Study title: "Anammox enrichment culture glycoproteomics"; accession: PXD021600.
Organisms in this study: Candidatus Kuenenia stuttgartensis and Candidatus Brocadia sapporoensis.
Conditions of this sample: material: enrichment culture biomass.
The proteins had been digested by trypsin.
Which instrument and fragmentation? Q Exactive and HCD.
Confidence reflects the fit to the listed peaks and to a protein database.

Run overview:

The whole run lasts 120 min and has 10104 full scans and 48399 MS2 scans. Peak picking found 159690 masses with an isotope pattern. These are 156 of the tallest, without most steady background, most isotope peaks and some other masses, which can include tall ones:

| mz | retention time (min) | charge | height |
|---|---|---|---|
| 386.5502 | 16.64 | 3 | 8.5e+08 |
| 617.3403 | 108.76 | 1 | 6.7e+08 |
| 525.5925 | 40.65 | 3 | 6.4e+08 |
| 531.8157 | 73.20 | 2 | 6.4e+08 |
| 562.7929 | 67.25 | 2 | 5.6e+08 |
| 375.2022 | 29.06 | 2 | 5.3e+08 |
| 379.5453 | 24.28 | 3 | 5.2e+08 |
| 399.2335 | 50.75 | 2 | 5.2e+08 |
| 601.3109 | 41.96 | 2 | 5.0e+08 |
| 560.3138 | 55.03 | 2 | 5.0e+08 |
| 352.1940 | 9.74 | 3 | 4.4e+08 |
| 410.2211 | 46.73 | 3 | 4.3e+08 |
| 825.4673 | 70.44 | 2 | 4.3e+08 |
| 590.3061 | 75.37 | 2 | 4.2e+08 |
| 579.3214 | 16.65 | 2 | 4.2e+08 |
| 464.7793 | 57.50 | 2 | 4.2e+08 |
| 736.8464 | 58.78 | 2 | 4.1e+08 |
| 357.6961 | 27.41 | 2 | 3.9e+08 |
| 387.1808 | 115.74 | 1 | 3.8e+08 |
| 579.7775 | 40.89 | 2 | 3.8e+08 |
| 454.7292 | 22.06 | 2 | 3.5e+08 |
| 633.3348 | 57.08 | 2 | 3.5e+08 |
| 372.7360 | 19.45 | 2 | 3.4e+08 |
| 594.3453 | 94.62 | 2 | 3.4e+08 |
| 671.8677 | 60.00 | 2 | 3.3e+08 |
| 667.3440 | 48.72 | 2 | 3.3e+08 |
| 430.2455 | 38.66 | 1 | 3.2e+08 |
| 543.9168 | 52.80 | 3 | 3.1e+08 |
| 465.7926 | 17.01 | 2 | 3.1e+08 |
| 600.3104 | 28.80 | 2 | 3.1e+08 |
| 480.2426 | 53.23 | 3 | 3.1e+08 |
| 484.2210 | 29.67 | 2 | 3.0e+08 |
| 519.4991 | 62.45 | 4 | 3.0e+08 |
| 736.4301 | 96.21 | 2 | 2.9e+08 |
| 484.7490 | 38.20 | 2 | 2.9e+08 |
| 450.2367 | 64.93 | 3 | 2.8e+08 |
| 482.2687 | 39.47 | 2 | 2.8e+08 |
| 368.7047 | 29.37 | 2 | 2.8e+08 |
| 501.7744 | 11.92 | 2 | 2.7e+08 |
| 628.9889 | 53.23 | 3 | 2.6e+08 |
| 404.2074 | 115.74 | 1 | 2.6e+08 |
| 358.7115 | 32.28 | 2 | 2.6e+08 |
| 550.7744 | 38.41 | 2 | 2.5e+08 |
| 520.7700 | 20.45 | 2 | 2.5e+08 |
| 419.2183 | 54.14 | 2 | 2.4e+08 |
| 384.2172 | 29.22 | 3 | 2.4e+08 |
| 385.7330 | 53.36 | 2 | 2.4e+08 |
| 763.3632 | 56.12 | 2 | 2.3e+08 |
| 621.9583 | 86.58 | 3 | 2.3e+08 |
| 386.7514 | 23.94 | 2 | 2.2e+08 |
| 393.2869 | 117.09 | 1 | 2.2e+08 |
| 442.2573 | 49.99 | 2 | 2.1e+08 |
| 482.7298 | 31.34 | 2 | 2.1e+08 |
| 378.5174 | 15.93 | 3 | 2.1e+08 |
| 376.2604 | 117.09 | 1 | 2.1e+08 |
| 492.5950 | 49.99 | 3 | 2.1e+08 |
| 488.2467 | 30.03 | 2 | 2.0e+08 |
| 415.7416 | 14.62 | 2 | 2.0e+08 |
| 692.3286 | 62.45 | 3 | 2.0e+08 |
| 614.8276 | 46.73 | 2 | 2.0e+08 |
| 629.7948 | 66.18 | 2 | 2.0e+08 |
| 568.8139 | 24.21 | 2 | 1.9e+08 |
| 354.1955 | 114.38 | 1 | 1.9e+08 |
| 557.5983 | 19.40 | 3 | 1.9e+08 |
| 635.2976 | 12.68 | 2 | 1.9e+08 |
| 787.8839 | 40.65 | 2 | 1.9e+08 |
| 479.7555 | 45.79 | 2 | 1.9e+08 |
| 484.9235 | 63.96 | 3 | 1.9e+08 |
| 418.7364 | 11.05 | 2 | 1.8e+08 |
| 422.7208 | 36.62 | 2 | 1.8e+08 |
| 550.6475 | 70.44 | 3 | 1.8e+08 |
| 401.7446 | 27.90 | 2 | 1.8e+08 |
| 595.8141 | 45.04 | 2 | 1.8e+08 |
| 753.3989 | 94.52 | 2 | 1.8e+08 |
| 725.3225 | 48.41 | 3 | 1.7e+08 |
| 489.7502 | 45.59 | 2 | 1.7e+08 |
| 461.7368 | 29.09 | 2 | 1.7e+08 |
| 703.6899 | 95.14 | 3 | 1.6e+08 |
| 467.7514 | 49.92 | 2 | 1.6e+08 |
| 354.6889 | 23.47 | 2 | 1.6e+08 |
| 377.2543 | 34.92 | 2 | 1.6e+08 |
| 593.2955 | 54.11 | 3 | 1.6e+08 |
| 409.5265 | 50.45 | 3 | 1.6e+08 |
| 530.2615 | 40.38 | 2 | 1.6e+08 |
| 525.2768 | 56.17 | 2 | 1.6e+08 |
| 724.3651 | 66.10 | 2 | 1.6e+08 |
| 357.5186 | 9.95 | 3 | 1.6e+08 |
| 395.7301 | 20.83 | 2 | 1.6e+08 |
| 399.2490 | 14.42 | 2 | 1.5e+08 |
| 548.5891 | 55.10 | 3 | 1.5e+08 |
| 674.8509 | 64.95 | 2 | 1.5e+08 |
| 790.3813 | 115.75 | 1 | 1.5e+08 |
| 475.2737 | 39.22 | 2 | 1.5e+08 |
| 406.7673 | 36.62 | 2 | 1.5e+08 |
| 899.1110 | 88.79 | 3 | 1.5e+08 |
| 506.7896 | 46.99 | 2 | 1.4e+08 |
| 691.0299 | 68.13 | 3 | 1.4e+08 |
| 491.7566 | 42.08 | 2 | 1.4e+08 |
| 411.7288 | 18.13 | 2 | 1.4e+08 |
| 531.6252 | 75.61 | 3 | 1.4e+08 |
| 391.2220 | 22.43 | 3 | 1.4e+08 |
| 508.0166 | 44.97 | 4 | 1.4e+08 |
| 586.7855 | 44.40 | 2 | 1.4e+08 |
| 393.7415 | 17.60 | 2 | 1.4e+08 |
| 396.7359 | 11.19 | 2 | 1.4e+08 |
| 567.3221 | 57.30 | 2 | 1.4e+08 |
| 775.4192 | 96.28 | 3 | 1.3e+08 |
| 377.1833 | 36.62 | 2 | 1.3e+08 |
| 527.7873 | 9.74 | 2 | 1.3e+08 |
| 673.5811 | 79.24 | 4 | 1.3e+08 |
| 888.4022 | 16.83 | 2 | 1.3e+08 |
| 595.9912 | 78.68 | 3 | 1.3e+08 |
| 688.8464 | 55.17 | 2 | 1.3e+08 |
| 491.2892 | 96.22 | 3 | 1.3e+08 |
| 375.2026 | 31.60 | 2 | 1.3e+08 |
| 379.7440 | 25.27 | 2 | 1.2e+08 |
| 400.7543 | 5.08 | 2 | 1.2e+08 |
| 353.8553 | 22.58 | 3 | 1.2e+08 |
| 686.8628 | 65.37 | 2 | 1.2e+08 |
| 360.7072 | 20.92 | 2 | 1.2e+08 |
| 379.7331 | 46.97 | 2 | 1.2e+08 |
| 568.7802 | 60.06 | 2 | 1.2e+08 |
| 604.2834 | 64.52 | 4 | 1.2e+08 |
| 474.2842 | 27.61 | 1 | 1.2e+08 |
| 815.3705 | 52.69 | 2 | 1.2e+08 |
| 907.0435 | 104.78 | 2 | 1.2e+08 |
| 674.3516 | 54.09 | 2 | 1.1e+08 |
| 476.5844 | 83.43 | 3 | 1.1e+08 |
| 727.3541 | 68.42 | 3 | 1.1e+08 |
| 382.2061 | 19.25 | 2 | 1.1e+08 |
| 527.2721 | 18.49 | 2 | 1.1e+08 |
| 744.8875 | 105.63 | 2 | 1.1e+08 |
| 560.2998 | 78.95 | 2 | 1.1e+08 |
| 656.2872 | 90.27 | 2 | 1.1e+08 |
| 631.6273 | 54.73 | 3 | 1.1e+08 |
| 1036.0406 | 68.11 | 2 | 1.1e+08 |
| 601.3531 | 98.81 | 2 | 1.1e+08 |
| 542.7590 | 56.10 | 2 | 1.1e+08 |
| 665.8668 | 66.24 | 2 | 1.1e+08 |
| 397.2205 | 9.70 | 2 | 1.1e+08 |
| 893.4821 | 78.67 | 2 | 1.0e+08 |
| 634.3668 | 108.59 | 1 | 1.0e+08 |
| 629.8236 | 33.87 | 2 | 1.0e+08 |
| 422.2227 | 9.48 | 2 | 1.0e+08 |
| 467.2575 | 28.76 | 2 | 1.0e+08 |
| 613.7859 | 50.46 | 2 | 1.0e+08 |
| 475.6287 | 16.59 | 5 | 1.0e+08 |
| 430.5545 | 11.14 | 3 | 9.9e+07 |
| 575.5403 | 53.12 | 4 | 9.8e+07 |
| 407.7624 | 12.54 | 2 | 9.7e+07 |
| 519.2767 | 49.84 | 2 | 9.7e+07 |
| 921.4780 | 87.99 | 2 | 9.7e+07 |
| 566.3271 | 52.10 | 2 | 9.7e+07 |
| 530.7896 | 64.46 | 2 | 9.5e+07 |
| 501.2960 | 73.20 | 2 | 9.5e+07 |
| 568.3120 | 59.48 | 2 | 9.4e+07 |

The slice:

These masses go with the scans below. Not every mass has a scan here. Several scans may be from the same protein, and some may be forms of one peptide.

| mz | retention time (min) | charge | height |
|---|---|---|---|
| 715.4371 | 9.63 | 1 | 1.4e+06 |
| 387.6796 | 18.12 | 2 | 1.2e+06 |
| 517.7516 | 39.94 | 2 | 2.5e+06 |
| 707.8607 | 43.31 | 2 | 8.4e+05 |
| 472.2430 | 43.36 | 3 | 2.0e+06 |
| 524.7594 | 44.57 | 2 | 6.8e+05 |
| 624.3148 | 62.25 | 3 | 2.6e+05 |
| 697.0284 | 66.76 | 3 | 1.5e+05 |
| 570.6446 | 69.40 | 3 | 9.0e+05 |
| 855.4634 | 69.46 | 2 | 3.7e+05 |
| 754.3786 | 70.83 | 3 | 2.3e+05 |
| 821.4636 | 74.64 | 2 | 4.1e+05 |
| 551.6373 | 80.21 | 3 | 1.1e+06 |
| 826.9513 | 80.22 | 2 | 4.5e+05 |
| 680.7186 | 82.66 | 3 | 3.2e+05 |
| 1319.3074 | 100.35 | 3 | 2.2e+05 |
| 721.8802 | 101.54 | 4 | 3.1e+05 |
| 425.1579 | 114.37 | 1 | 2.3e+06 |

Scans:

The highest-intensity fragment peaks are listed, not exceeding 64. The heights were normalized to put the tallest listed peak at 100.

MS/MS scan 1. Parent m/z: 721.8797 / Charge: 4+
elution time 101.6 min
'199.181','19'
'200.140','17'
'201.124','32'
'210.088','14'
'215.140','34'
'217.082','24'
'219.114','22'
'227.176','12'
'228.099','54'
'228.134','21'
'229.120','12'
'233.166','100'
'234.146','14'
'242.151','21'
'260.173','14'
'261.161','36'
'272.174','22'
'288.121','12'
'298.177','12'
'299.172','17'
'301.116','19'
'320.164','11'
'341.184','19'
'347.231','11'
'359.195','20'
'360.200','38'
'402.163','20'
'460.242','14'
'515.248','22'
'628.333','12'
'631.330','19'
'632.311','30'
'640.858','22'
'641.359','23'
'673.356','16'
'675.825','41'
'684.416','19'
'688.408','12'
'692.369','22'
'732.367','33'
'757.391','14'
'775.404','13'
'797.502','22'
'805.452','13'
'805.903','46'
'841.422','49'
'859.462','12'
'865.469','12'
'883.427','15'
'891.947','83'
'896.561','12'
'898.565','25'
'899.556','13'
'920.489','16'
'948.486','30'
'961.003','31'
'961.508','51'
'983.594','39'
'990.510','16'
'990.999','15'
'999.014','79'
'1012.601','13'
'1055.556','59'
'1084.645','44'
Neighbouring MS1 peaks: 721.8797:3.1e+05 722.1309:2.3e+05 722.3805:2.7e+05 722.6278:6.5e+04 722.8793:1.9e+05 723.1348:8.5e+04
Candidates:
#1 LFTDANIITITAFISPYKEDRDNAR (99%)
From: Adenylyl-sulfate kinase (cysC, Q1PYG3, Kuenenia stuttgartiensis)
Labelled peaks: 199.181: internal II-CO, 200.140: internal NI-CO, 201.124: internal IS, 215.140: internal IT, 217.082: internal TD, 219.114: internal AF, 227.176: internal II, 228.134: internal NI, 233.166: a_2, 261.161: b_2, 288.121: internal TDA, 298.177: internal ISP, 299.172: internal ANI, 301.116: internal DAN, 320.164: internal TAF, 360.200: y_3, 402.163: internal TDAN, 631.330: y_5, 632.311: y_10(2+), 675.825: y_11(2+), 732.367: y_12(2+), 757.391: b_7-H2O, 775.404: b_7, 805.903: y_13(2+), 841.422: y_14(2+), 883.427: y_15-NH3(2+), 891.947: y_15(2+), 948.486: y_16(2+), 999.014: y_17(2+), 1055.556: y_18(2+)

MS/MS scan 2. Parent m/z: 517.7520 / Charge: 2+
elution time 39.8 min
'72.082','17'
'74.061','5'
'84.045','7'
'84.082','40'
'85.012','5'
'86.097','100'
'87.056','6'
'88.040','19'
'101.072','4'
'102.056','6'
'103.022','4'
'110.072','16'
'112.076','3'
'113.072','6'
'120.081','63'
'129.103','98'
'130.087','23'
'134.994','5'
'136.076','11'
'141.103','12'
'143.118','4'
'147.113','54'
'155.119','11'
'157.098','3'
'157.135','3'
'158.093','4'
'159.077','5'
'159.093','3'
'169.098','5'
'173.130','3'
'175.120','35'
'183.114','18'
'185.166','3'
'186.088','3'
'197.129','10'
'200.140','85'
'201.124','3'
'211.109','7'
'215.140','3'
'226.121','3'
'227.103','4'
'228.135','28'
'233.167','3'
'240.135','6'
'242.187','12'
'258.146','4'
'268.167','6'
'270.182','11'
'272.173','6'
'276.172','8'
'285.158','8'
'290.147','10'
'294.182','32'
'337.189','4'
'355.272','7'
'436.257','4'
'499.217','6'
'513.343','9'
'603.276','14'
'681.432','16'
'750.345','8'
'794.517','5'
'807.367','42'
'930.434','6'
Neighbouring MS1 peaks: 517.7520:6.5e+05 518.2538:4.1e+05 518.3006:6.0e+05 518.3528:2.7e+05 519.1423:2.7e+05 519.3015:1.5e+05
Candidates:
#1 NLGFSPEDR (99%)
From: Adenylyl-sulfate kinase (cysC, Q1PYG3, Kuenenia stuttgartiensis)
Labelled peaks: 84.045: E-H2O immonium, 86.097: L/I immonium, 87.056: a_1, 88.040: D immonium, 102.056: E immonium, 120.081: F immonium, 158.093: y_1-NH3, 175.120: y_1, 200.140: a_2, 211.109: b_2-NH3, 227.103: internal PE, 228.135: b_2, 285.158: b_3, 290.147: y_2, 499.217: y_4-NH3, 603.276: y_5, 750.345: y_6, 807.367: y_7

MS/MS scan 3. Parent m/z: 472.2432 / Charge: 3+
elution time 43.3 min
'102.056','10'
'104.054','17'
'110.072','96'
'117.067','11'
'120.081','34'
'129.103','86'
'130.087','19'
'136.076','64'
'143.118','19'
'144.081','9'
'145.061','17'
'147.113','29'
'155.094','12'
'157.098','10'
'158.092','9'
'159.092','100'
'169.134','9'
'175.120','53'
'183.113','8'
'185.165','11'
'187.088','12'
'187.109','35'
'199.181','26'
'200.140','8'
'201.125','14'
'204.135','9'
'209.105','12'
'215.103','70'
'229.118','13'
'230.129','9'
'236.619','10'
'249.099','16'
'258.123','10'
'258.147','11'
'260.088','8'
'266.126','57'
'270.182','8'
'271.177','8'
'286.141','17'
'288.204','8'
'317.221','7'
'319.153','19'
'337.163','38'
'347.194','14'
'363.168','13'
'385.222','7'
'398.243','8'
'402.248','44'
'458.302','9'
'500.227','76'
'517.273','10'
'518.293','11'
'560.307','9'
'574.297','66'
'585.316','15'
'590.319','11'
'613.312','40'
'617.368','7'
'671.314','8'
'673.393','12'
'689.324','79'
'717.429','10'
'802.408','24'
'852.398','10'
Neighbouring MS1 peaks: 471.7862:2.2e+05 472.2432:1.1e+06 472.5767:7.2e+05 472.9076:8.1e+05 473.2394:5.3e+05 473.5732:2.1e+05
Candidates:
#1 HQAYILDGDNIR (99%)
From: Adenylyl-sulfate kinase (cysC, Q1PYG3, Kuenenia stuttgartiensis)
Labelled peaks: 110.072: H immonium, 136.076: Y immonium, 158.092: y_1-NH3, 175.120: y_1, 201.125: internal LD-CO, 229.118: internal LD, 249.099: b_2-NH3, 266.126: b_2, 271.177: y_2-NH3, 286.141: internal LDG, 288.204: y_2, 319.153: b_3-H2O, 337.163: b_3, 363.168: internal QAY, 385.222: y_3-NH3, 402.248: y_3, 500.227: b_4, 517.273: y_4, 574.297: y_5, 585.316: a_5, 613.312: b_5, 671.314: y_6-H2O, 689.324: y_6, 802.408: y_7
Likely interfering peptide: GVIIQDIGK (2+), giving 147.113: y_1, 157.098: b_2, 204.135: y_2, 270.182: b_3, 317.221: y_3, 560.307: y_5, 673.393: y_6

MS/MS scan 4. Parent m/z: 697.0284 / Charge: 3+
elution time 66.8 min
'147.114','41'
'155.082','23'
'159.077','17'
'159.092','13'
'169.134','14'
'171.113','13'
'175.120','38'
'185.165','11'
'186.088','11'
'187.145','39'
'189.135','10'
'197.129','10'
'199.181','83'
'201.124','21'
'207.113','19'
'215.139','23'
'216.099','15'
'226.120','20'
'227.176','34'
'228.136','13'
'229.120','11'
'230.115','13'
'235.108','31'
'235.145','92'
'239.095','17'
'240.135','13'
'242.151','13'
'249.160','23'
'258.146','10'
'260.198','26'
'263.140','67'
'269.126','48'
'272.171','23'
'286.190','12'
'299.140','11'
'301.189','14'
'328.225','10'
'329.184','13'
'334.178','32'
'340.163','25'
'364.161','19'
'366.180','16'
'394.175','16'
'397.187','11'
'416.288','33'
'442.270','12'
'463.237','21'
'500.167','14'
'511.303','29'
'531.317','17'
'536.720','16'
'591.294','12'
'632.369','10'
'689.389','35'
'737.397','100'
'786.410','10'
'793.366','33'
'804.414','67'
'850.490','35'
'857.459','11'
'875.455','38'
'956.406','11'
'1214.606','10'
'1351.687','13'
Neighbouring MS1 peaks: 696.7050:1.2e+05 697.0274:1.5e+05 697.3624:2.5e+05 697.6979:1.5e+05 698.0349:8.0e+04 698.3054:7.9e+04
Candidates:
#1 VYAYIQGDDTILPEHVQK (90%)
From: AAA+ ATPase domain-containing protein (moxR, Q1Q3W6, Kuenenia stuttgartiensis)
Labelled peaks: 147.114: y_1, 235.145: a_2, 258.146: y_2-NH3, 263.140: b_2, 328.225: internal TIL, 334.178: b_3, 364.161: internal PEH, 366.180: internal EHV, 511.303: y_4, 591.294: internal PEHVQ, 737.397: y_6, 850.490: y_7, 1351.687: y_12

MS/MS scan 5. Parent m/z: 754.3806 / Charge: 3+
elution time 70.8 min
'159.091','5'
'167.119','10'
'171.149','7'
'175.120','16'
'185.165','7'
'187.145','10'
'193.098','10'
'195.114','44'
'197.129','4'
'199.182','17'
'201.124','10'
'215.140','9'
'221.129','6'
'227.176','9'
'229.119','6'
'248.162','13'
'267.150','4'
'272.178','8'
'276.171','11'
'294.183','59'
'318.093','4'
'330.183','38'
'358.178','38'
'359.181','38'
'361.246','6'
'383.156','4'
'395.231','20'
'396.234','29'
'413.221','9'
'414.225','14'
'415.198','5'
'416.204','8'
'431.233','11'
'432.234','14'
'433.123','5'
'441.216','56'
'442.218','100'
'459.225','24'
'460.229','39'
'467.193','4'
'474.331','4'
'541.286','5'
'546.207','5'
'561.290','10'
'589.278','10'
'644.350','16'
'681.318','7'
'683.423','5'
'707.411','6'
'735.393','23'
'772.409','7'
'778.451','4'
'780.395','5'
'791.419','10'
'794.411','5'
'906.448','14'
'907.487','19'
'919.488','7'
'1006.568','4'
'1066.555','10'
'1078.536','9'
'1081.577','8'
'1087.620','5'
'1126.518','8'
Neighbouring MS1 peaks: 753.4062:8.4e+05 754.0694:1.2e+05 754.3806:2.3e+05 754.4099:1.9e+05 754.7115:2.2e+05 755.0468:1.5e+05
Candidates:
#1 IILTHEAEVEGYDSDDIITK (90%)
From: AAA+ ATPase domain-containing protein (moxR, Q1Q3W6, Kuenenia stuttgartiensis)
Labelled peaks: 199.182: a_2, 227.176: b_2, 248.162: y_2, 361.246: y_3, 474.331: y_4, 707.411: b_6, 778.451: b_7, 791.419: y_7, 906.448: y_8, 907.487: b_8, 1006.568: b_9, 1126.518: y_10

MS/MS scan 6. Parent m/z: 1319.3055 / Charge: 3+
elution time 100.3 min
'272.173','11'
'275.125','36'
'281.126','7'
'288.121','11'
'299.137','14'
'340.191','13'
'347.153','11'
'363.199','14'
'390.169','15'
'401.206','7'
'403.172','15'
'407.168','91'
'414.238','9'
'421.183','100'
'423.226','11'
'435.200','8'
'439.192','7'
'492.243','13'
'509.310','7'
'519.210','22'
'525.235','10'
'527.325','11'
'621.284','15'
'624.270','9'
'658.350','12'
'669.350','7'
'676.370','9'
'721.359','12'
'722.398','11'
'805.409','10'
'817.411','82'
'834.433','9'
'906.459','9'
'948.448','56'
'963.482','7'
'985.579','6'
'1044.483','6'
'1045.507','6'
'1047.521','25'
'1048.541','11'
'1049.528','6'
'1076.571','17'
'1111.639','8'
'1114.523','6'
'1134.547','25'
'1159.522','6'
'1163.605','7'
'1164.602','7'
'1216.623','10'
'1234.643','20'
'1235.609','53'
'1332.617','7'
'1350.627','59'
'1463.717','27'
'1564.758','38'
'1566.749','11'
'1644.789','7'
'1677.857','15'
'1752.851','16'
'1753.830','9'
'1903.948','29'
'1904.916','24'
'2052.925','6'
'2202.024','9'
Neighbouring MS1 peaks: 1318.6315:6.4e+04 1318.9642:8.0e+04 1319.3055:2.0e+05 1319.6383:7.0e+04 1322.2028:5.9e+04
Candidates:
#1 TGEIKEFTGISAPYEEPSNPELTIDTSVMPVEESTR isolated at M+2 (80%)
#2 TGEIKEFTGISAPYEEPSN(deam)PELTIDTSVMPVEESTR isolated at M+1 (20%)
From: Adenylyl-sulfate kinase (cysC, Q1PYG3, Kuenenia stuttgartiensis)
Labelled peaks, assuming the first: 281.126: internal PSN-H2O, 288.121: b_3, 299.137: internal PSN, 340.191: internal PEL, 363.199: y_3, 390.169: internal PYE, 401.206: b_4, 492.243: y_4, 519.210: internal PYEE, 525.235: internal PSNPE, 621.284: y_5, 658.350: b_6, 669.350: internal PELTID, 805.409: b_7, 817.411: y_7, 906.459: b_8, 948.448: y_8, 963.482: b_9, 1044.483: y_19-NH3(2+), 1047.521: y_9, 1076.571: b_10, 1134.547: y_10, 1163.605: b_11, 1164.602: b_11 isotope, 1216.623: b_12-H2O, 1234.643: b_12, 1235.609: y_11, 1332.617: y_12-H2O, 1350.627: y_12, 1463.717: y_13, 1564.758: y_14, 1566.749: y_29-NH3(2+), 1677.857: y_15, 1752.851: b_16, 1903.948: y_17

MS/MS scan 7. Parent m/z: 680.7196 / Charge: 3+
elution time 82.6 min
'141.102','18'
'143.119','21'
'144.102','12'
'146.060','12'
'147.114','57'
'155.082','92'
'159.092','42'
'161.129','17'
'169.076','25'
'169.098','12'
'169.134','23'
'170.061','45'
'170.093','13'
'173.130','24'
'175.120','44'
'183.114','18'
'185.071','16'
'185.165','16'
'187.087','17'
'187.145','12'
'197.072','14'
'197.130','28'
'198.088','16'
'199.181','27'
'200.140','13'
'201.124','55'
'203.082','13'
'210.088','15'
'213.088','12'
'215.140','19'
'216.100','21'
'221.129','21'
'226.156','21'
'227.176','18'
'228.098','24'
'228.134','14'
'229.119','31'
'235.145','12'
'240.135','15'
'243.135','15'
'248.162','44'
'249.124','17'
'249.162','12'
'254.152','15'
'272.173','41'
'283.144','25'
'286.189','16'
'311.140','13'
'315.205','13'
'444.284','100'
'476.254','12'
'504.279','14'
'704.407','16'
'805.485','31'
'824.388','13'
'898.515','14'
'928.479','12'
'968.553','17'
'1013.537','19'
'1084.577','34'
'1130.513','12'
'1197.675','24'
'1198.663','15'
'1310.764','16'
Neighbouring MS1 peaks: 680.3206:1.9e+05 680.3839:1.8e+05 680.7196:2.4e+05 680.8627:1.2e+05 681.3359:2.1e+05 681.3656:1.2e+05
Candidates:
#1 GPVFTNILLADEINRAPAK isolated at M+1 (95%)
From: AAA+ ATPase domain-containing protein (moxR, Q1Q3W6, Kuenenia stuttgartiensis)
Labelled peaks: 147.114: y_1, 155.082: b_2, 200.140: y_2-H2O, 201.124: y_2-NH3, 226.156: a_3, 240.135: internal APA, 254.152: b_3, 315.205: y_3, 476.254: internal FTNI, 898.515: y_8, 1013.537: y_9, 1084.577: y_10, 1197.675: y_11, 1310.764: y_12

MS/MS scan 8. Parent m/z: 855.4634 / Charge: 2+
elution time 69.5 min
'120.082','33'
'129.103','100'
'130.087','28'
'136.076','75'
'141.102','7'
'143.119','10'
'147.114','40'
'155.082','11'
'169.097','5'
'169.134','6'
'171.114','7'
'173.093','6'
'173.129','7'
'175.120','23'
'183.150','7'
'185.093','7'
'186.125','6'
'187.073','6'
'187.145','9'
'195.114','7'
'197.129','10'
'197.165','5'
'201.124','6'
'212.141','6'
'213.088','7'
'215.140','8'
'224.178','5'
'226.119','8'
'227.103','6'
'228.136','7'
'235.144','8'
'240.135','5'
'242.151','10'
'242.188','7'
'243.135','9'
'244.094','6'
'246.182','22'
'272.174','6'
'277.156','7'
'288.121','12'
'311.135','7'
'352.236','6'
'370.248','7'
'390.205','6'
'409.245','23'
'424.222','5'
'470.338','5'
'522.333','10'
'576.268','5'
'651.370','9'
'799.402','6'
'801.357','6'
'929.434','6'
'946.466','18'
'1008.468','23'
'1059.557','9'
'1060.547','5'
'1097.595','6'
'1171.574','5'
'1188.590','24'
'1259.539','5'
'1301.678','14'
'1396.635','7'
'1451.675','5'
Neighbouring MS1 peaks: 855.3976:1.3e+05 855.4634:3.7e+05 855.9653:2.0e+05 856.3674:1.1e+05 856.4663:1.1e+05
Candidates:
#1 KLQNEGEFIEIYVK (99%)
From: Adenylyl-sulfate kinase (cysC, Q1PYG3, Kuenenia stuttgartiensis)
Labelled peaks: 120.082: F immonium, 129.103: y_1-H2O, 130.087: y_1-NH3, 136.076: Y immonium, 147.114: y_1, 187.073: internal EG, 215.140: internal IE-CO, 224.178: b_2-H2O, 242.151: internal LQ, 242.188: b_2, 243.135: internal IE, 244.094: internal NE, 246.182: y_2, 277.156: internal IY, 352.236: b_3-H2O, 370.248: b_3, 390.205: internal EFI, 409.245: y_3, 522.333: y_4, 651.370: y_5, 799.402: b_7, 929.434: b_8-NH3, 946.466: b_8, 1059.557: b_9, 1097.595: y_9, 1171.574: b_10-NH3, 1188.590: b_10, 1301.678: b_11

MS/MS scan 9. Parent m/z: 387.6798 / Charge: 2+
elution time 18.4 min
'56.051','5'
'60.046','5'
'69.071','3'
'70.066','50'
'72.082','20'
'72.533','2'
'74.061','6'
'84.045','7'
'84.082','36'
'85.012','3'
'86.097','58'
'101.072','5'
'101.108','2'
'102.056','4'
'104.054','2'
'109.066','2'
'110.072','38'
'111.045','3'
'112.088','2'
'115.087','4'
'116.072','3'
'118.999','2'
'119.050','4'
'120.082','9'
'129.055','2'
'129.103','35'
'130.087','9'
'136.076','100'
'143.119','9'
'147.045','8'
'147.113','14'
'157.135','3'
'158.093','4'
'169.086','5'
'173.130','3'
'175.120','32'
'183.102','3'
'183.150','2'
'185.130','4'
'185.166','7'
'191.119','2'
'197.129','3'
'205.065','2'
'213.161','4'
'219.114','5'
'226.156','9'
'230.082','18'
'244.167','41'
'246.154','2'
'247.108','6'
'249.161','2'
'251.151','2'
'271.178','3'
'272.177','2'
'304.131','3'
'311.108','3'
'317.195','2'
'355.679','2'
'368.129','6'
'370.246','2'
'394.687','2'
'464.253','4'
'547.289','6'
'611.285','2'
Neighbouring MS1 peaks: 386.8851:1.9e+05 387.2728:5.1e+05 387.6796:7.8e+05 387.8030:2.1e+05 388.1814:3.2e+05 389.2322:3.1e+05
Candidates: no confident match

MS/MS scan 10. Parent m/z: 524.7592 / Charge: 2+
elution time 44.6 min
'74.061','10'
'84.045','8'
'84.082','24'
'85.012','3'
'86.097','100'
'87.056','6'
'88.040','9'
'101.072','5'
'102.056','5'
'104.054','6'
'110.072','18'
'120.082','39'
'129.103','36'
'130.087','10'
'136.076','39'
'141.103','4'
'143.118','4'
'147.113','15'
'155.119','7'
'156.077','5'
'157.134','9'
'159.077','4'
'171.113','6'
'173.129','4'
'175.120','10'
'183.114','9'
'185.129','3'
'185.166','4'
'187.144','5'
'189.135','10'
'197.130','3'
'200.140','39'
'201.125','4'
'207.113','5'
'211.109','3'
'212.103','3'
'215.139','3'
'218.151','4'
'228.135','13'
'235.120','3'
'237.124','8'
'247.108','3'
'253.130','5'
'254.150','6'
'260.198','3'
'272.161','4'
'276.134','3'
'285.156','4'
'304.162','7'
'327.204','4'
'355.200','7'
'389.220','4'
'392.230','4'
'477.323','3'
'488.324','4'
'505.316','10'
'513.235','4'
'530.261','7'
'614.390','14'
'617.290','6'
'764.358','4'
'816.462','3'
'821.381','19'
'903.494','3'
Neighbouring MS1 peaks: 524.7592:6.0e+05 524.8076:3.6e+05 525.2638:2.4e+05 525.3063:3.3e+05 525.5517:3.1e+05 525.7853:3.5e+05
Compared with scan 2, this peptide measures about 14.01 Da heavier. Recurring here: scan 2's b_2, b_3 and y_1. Shifted by that mass: scan 2's y_2 to 304.162, y_5 to 617.290, y_6 to 764.358, y_7 to 821.381.
Candidates:
#1 NLGFSPED(me)R (50%)
#2 NLGFSPEDR(me) (30%)
#3 NLGFSPE(me)DR (5%)
From: Adenylyl-sulfate kinase (cysC, Q1PYG3, Kuenenia stuttgartiensis)
Labelled peaks, assuming the first: 84.045: E-H2O immonium, 86.097: L/I immonium, 87.056: a_1, 102.056: E immonium, 120.082: F immonium, 143.118: internal LG-CO, 171.113: internal LG, 175.120: y_1, 200.140: a_2, 211.109: b_2-NH3, 228.135: b_2, 285.156: b_3, 304.162: y_2, 513.235: y_4-NH3, 530.261: y_4, 617.290: y_5, 764.358: y_6, 821.381: y_7

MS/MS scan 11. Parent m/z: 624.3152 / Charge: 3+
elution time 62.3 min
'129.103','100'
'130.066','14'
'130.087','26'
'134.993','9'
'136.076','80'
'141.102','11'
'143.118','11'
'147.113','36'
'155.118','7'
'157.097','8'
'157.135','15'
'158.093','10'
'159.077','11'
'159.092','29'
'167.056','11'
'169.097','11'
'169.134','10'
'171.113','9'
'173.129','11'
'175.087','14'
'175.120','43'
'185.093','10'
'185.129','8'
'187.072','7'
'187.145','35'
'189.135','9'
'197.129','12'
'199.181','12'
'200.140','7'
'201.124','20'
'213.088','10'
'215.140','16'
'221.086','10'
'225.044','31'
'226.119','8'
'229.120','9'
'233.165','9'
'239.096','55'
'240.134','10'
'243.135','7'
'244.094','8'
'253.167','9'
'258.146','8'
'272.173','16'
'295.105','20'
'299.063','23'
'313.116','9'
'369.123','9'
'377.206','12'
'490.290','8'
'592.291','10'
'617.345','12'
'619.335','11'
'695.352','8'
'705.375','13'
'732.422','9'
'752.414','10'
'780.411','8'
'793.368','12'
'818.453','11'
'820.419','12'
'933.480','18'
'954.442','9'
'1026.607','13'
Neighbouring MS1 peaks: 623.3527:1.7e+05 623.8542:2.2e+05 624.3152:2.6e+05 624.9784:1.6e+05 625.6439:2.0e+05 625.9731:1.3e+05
Candidates:
#1 IRYPSYNDEIEITEK isolated at M+1 (95%)
From: AAA+ ATPase domain-containing protein (moxR, Q1Q3W6, Kuenenia stuttgartiensis)
Labelled peaks: 129.103: y_1-H2O, 130.087: y_1-NH3, 136.076: Y immonium, 147.113: y_1, 253.167: b_2-NH3, 258.146: y_2-H2O, 377.206: y_3, 490.290: y_4, 617.345: b_5, 619.335: y_5, 732.422: y_6, 752.414: a_6, 780.411: b_6

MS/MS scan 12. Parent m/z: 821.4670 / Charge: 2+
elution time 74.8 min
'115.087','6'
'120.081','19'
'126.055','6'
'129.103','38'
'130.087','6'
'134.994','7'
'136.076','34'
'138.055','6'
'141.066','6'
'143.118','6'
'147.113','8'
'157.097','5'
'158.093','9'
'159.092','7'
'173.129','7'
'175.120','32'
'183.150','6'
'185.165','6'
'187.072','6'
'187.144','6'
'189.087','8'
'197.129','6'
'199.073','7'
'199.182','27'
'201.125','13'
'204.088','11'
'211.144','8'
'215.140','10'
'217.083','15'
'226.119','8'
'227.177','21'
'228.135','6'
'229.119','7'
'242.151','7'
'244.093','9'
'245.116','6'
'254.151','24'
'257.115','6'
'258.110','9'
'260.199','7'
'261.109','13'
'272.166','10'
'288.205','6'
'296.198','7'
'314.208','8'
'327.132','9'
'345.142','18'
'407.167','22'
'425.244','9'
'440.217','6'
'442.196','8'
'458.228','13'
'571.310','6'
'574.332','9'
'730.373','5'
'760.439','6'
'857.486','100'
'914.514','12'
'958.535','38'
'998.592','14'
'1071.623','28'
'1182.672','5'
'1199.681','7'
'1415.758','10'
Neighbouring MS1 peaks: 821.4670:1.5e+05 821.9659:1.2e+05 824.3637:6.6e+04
Candidates:
#1 LLSEQLTPSVTNALR (99%)
From: 4-alpha-glucanotransferase (malQ, Q1Q1C3, Kuenenia stuttgartiensis)
Labelled peaks: 158.093: y_1-NH3, 175.120: y_1, 199.182: a_2, 227.177: b_2, 288.205: y_2, 296.198: b_3-H2O, 314.208: b_3, 327.132: internal SEQ-H2O, 345.142: internal SEQ, 425.244: b_4-H2O, 458.228: internal LSEQ, 571.310: b_5, 574.332: y_5, 760.439: y_7, 857.486: y_8, 958.535: y_9, 1071.623: y_10, 1199.681: y_11, 1415.758: y_13

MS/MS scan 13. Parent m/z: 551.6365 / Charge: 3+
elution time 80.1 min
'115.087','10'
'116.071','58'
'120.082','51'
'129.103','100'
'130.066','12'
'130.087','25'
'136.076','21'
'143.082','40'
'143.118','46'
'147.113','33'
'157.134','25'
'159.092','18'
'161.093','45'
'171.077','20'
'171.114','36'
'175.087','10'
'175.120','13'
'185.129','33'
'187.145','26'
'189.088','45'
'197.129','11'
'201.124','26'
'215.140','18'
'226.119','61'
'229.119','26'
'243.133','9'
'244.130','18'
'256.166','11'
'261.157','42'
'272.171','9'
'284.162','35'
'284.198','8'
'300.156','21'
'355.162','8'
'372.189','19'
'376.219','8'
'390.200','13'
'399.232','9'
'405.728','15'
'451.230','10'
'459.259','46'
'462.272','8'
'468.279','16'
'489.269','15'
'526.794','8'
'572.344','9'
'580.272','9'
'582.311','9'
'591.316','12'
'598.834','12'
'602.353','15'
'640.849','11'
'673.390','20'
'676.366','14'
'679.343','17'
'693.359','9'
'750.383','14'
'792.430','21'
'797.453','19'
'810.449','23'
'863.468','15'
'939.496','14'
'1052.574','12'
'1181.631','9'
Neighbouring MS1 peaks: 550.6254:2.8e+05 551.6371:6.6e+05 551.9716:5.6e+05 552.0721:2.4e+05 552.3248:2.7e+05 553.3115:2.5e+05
Candidates:
#1 STIAVELEHALVENK (99%)
From: Adenylyl-sulfate kinase (cysC, Q1PYG3, Kuenenia stuttgartiensis)
Labelled peaks: 129.103: y_1-H2O, 130.087: y_1-NH3, 147.113: y_1, 161.093: a_2, 171.077: b_2-H2O, 189.088: b_2, 244.130: y_2-NH3, 261.157: y_2, 284.162: b_3-H2O, 284.198: internal IAV, 300.156: internal AVE, 372.189: y_3-H2O, 390.200: y_3, 405.728: y_7(2+), 451.230: internal LEHA, 489.269: y_4, 526.794: y_9(2+), 582.311: y_10-H2O(2+), 591.316: y_10(2+), 602.353: y_5, 640.849: y_11(2+), 673.390: y_6, 676.366: y_12(2+), 810.449: y_7, 939.496: y_8, 1052.574: y_9, 1181.631: y_10

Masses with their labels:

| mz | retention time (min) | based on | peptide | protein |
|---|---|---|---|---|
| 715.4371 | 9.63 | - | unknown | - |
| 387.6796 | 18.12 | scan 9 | unknown | - |
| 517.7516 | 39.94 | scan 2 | NLGFSPEDR | cysC |
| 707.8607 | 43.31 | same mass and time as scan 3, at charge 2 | HQAYILDGDNIR | cysC |
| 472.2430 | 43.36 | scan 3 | HQAYILDGDNIR | cysC |
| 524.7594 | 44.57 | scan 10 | NLGFSPED(me)R (site uncertain) | cysC |
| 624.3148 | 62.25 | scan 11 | IRYPSYNDEIEITEK isolated at M+1 | moxR |
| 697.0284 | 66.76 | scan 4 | VYAYIQGDDTILPEHVQK | moxR |
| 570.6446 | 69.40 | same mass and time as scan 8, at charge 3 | KLQNEGEFIEIYVK | cysC |
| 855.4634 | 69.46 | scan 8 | KLQNEGEFIEIYVK | cysC |
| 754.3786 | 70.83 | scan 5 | IILTHEAEVEGYDSDDIITK | moxR |
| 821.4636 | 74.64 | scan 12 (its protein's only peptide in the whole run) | LLSEQLTPSVTNALR | malQ (rests on one peptide) |
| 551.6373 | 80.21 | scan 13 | STIAVELEHALVENK | cysC |
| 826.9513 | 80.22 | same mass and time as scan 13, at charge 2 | STIAVELEHALVENK | cysC |
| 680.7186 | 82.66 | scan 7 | GPVFTNILLADEINRAPAK isolated at M+1 | moxR |
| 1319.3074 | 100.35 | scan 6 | TGEIKEFTGISAPYEEPSNPELTIDTSVMPVEESTR isolated at M+2 (uncertain) | cysC |
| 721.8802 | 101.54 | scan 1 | LFTDANIITITAFISPYKEDRDNAR | cysC |
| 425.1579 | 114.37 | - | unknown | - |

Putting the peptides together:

- Scans 1, 2, 3, 6, 8, 10 and 13: 6 peptides of Adenylyl-sulfate kinase (cysC, Q1PYG3, Kuenenia stuttgartiensis). These scans cover residues 43-69, 75-83, 96-134 and 154-189 of its 203 residues.
- Scans 4, 5, 7 and 11: 4 peptides of AAA+ ATPase domain-containing protein (moxR, Q1Q3W6, Kuenenia stuttgartiensis). These scans cover residues 106-124, 182-196, 275-292 and 302-321 of its 330 residues.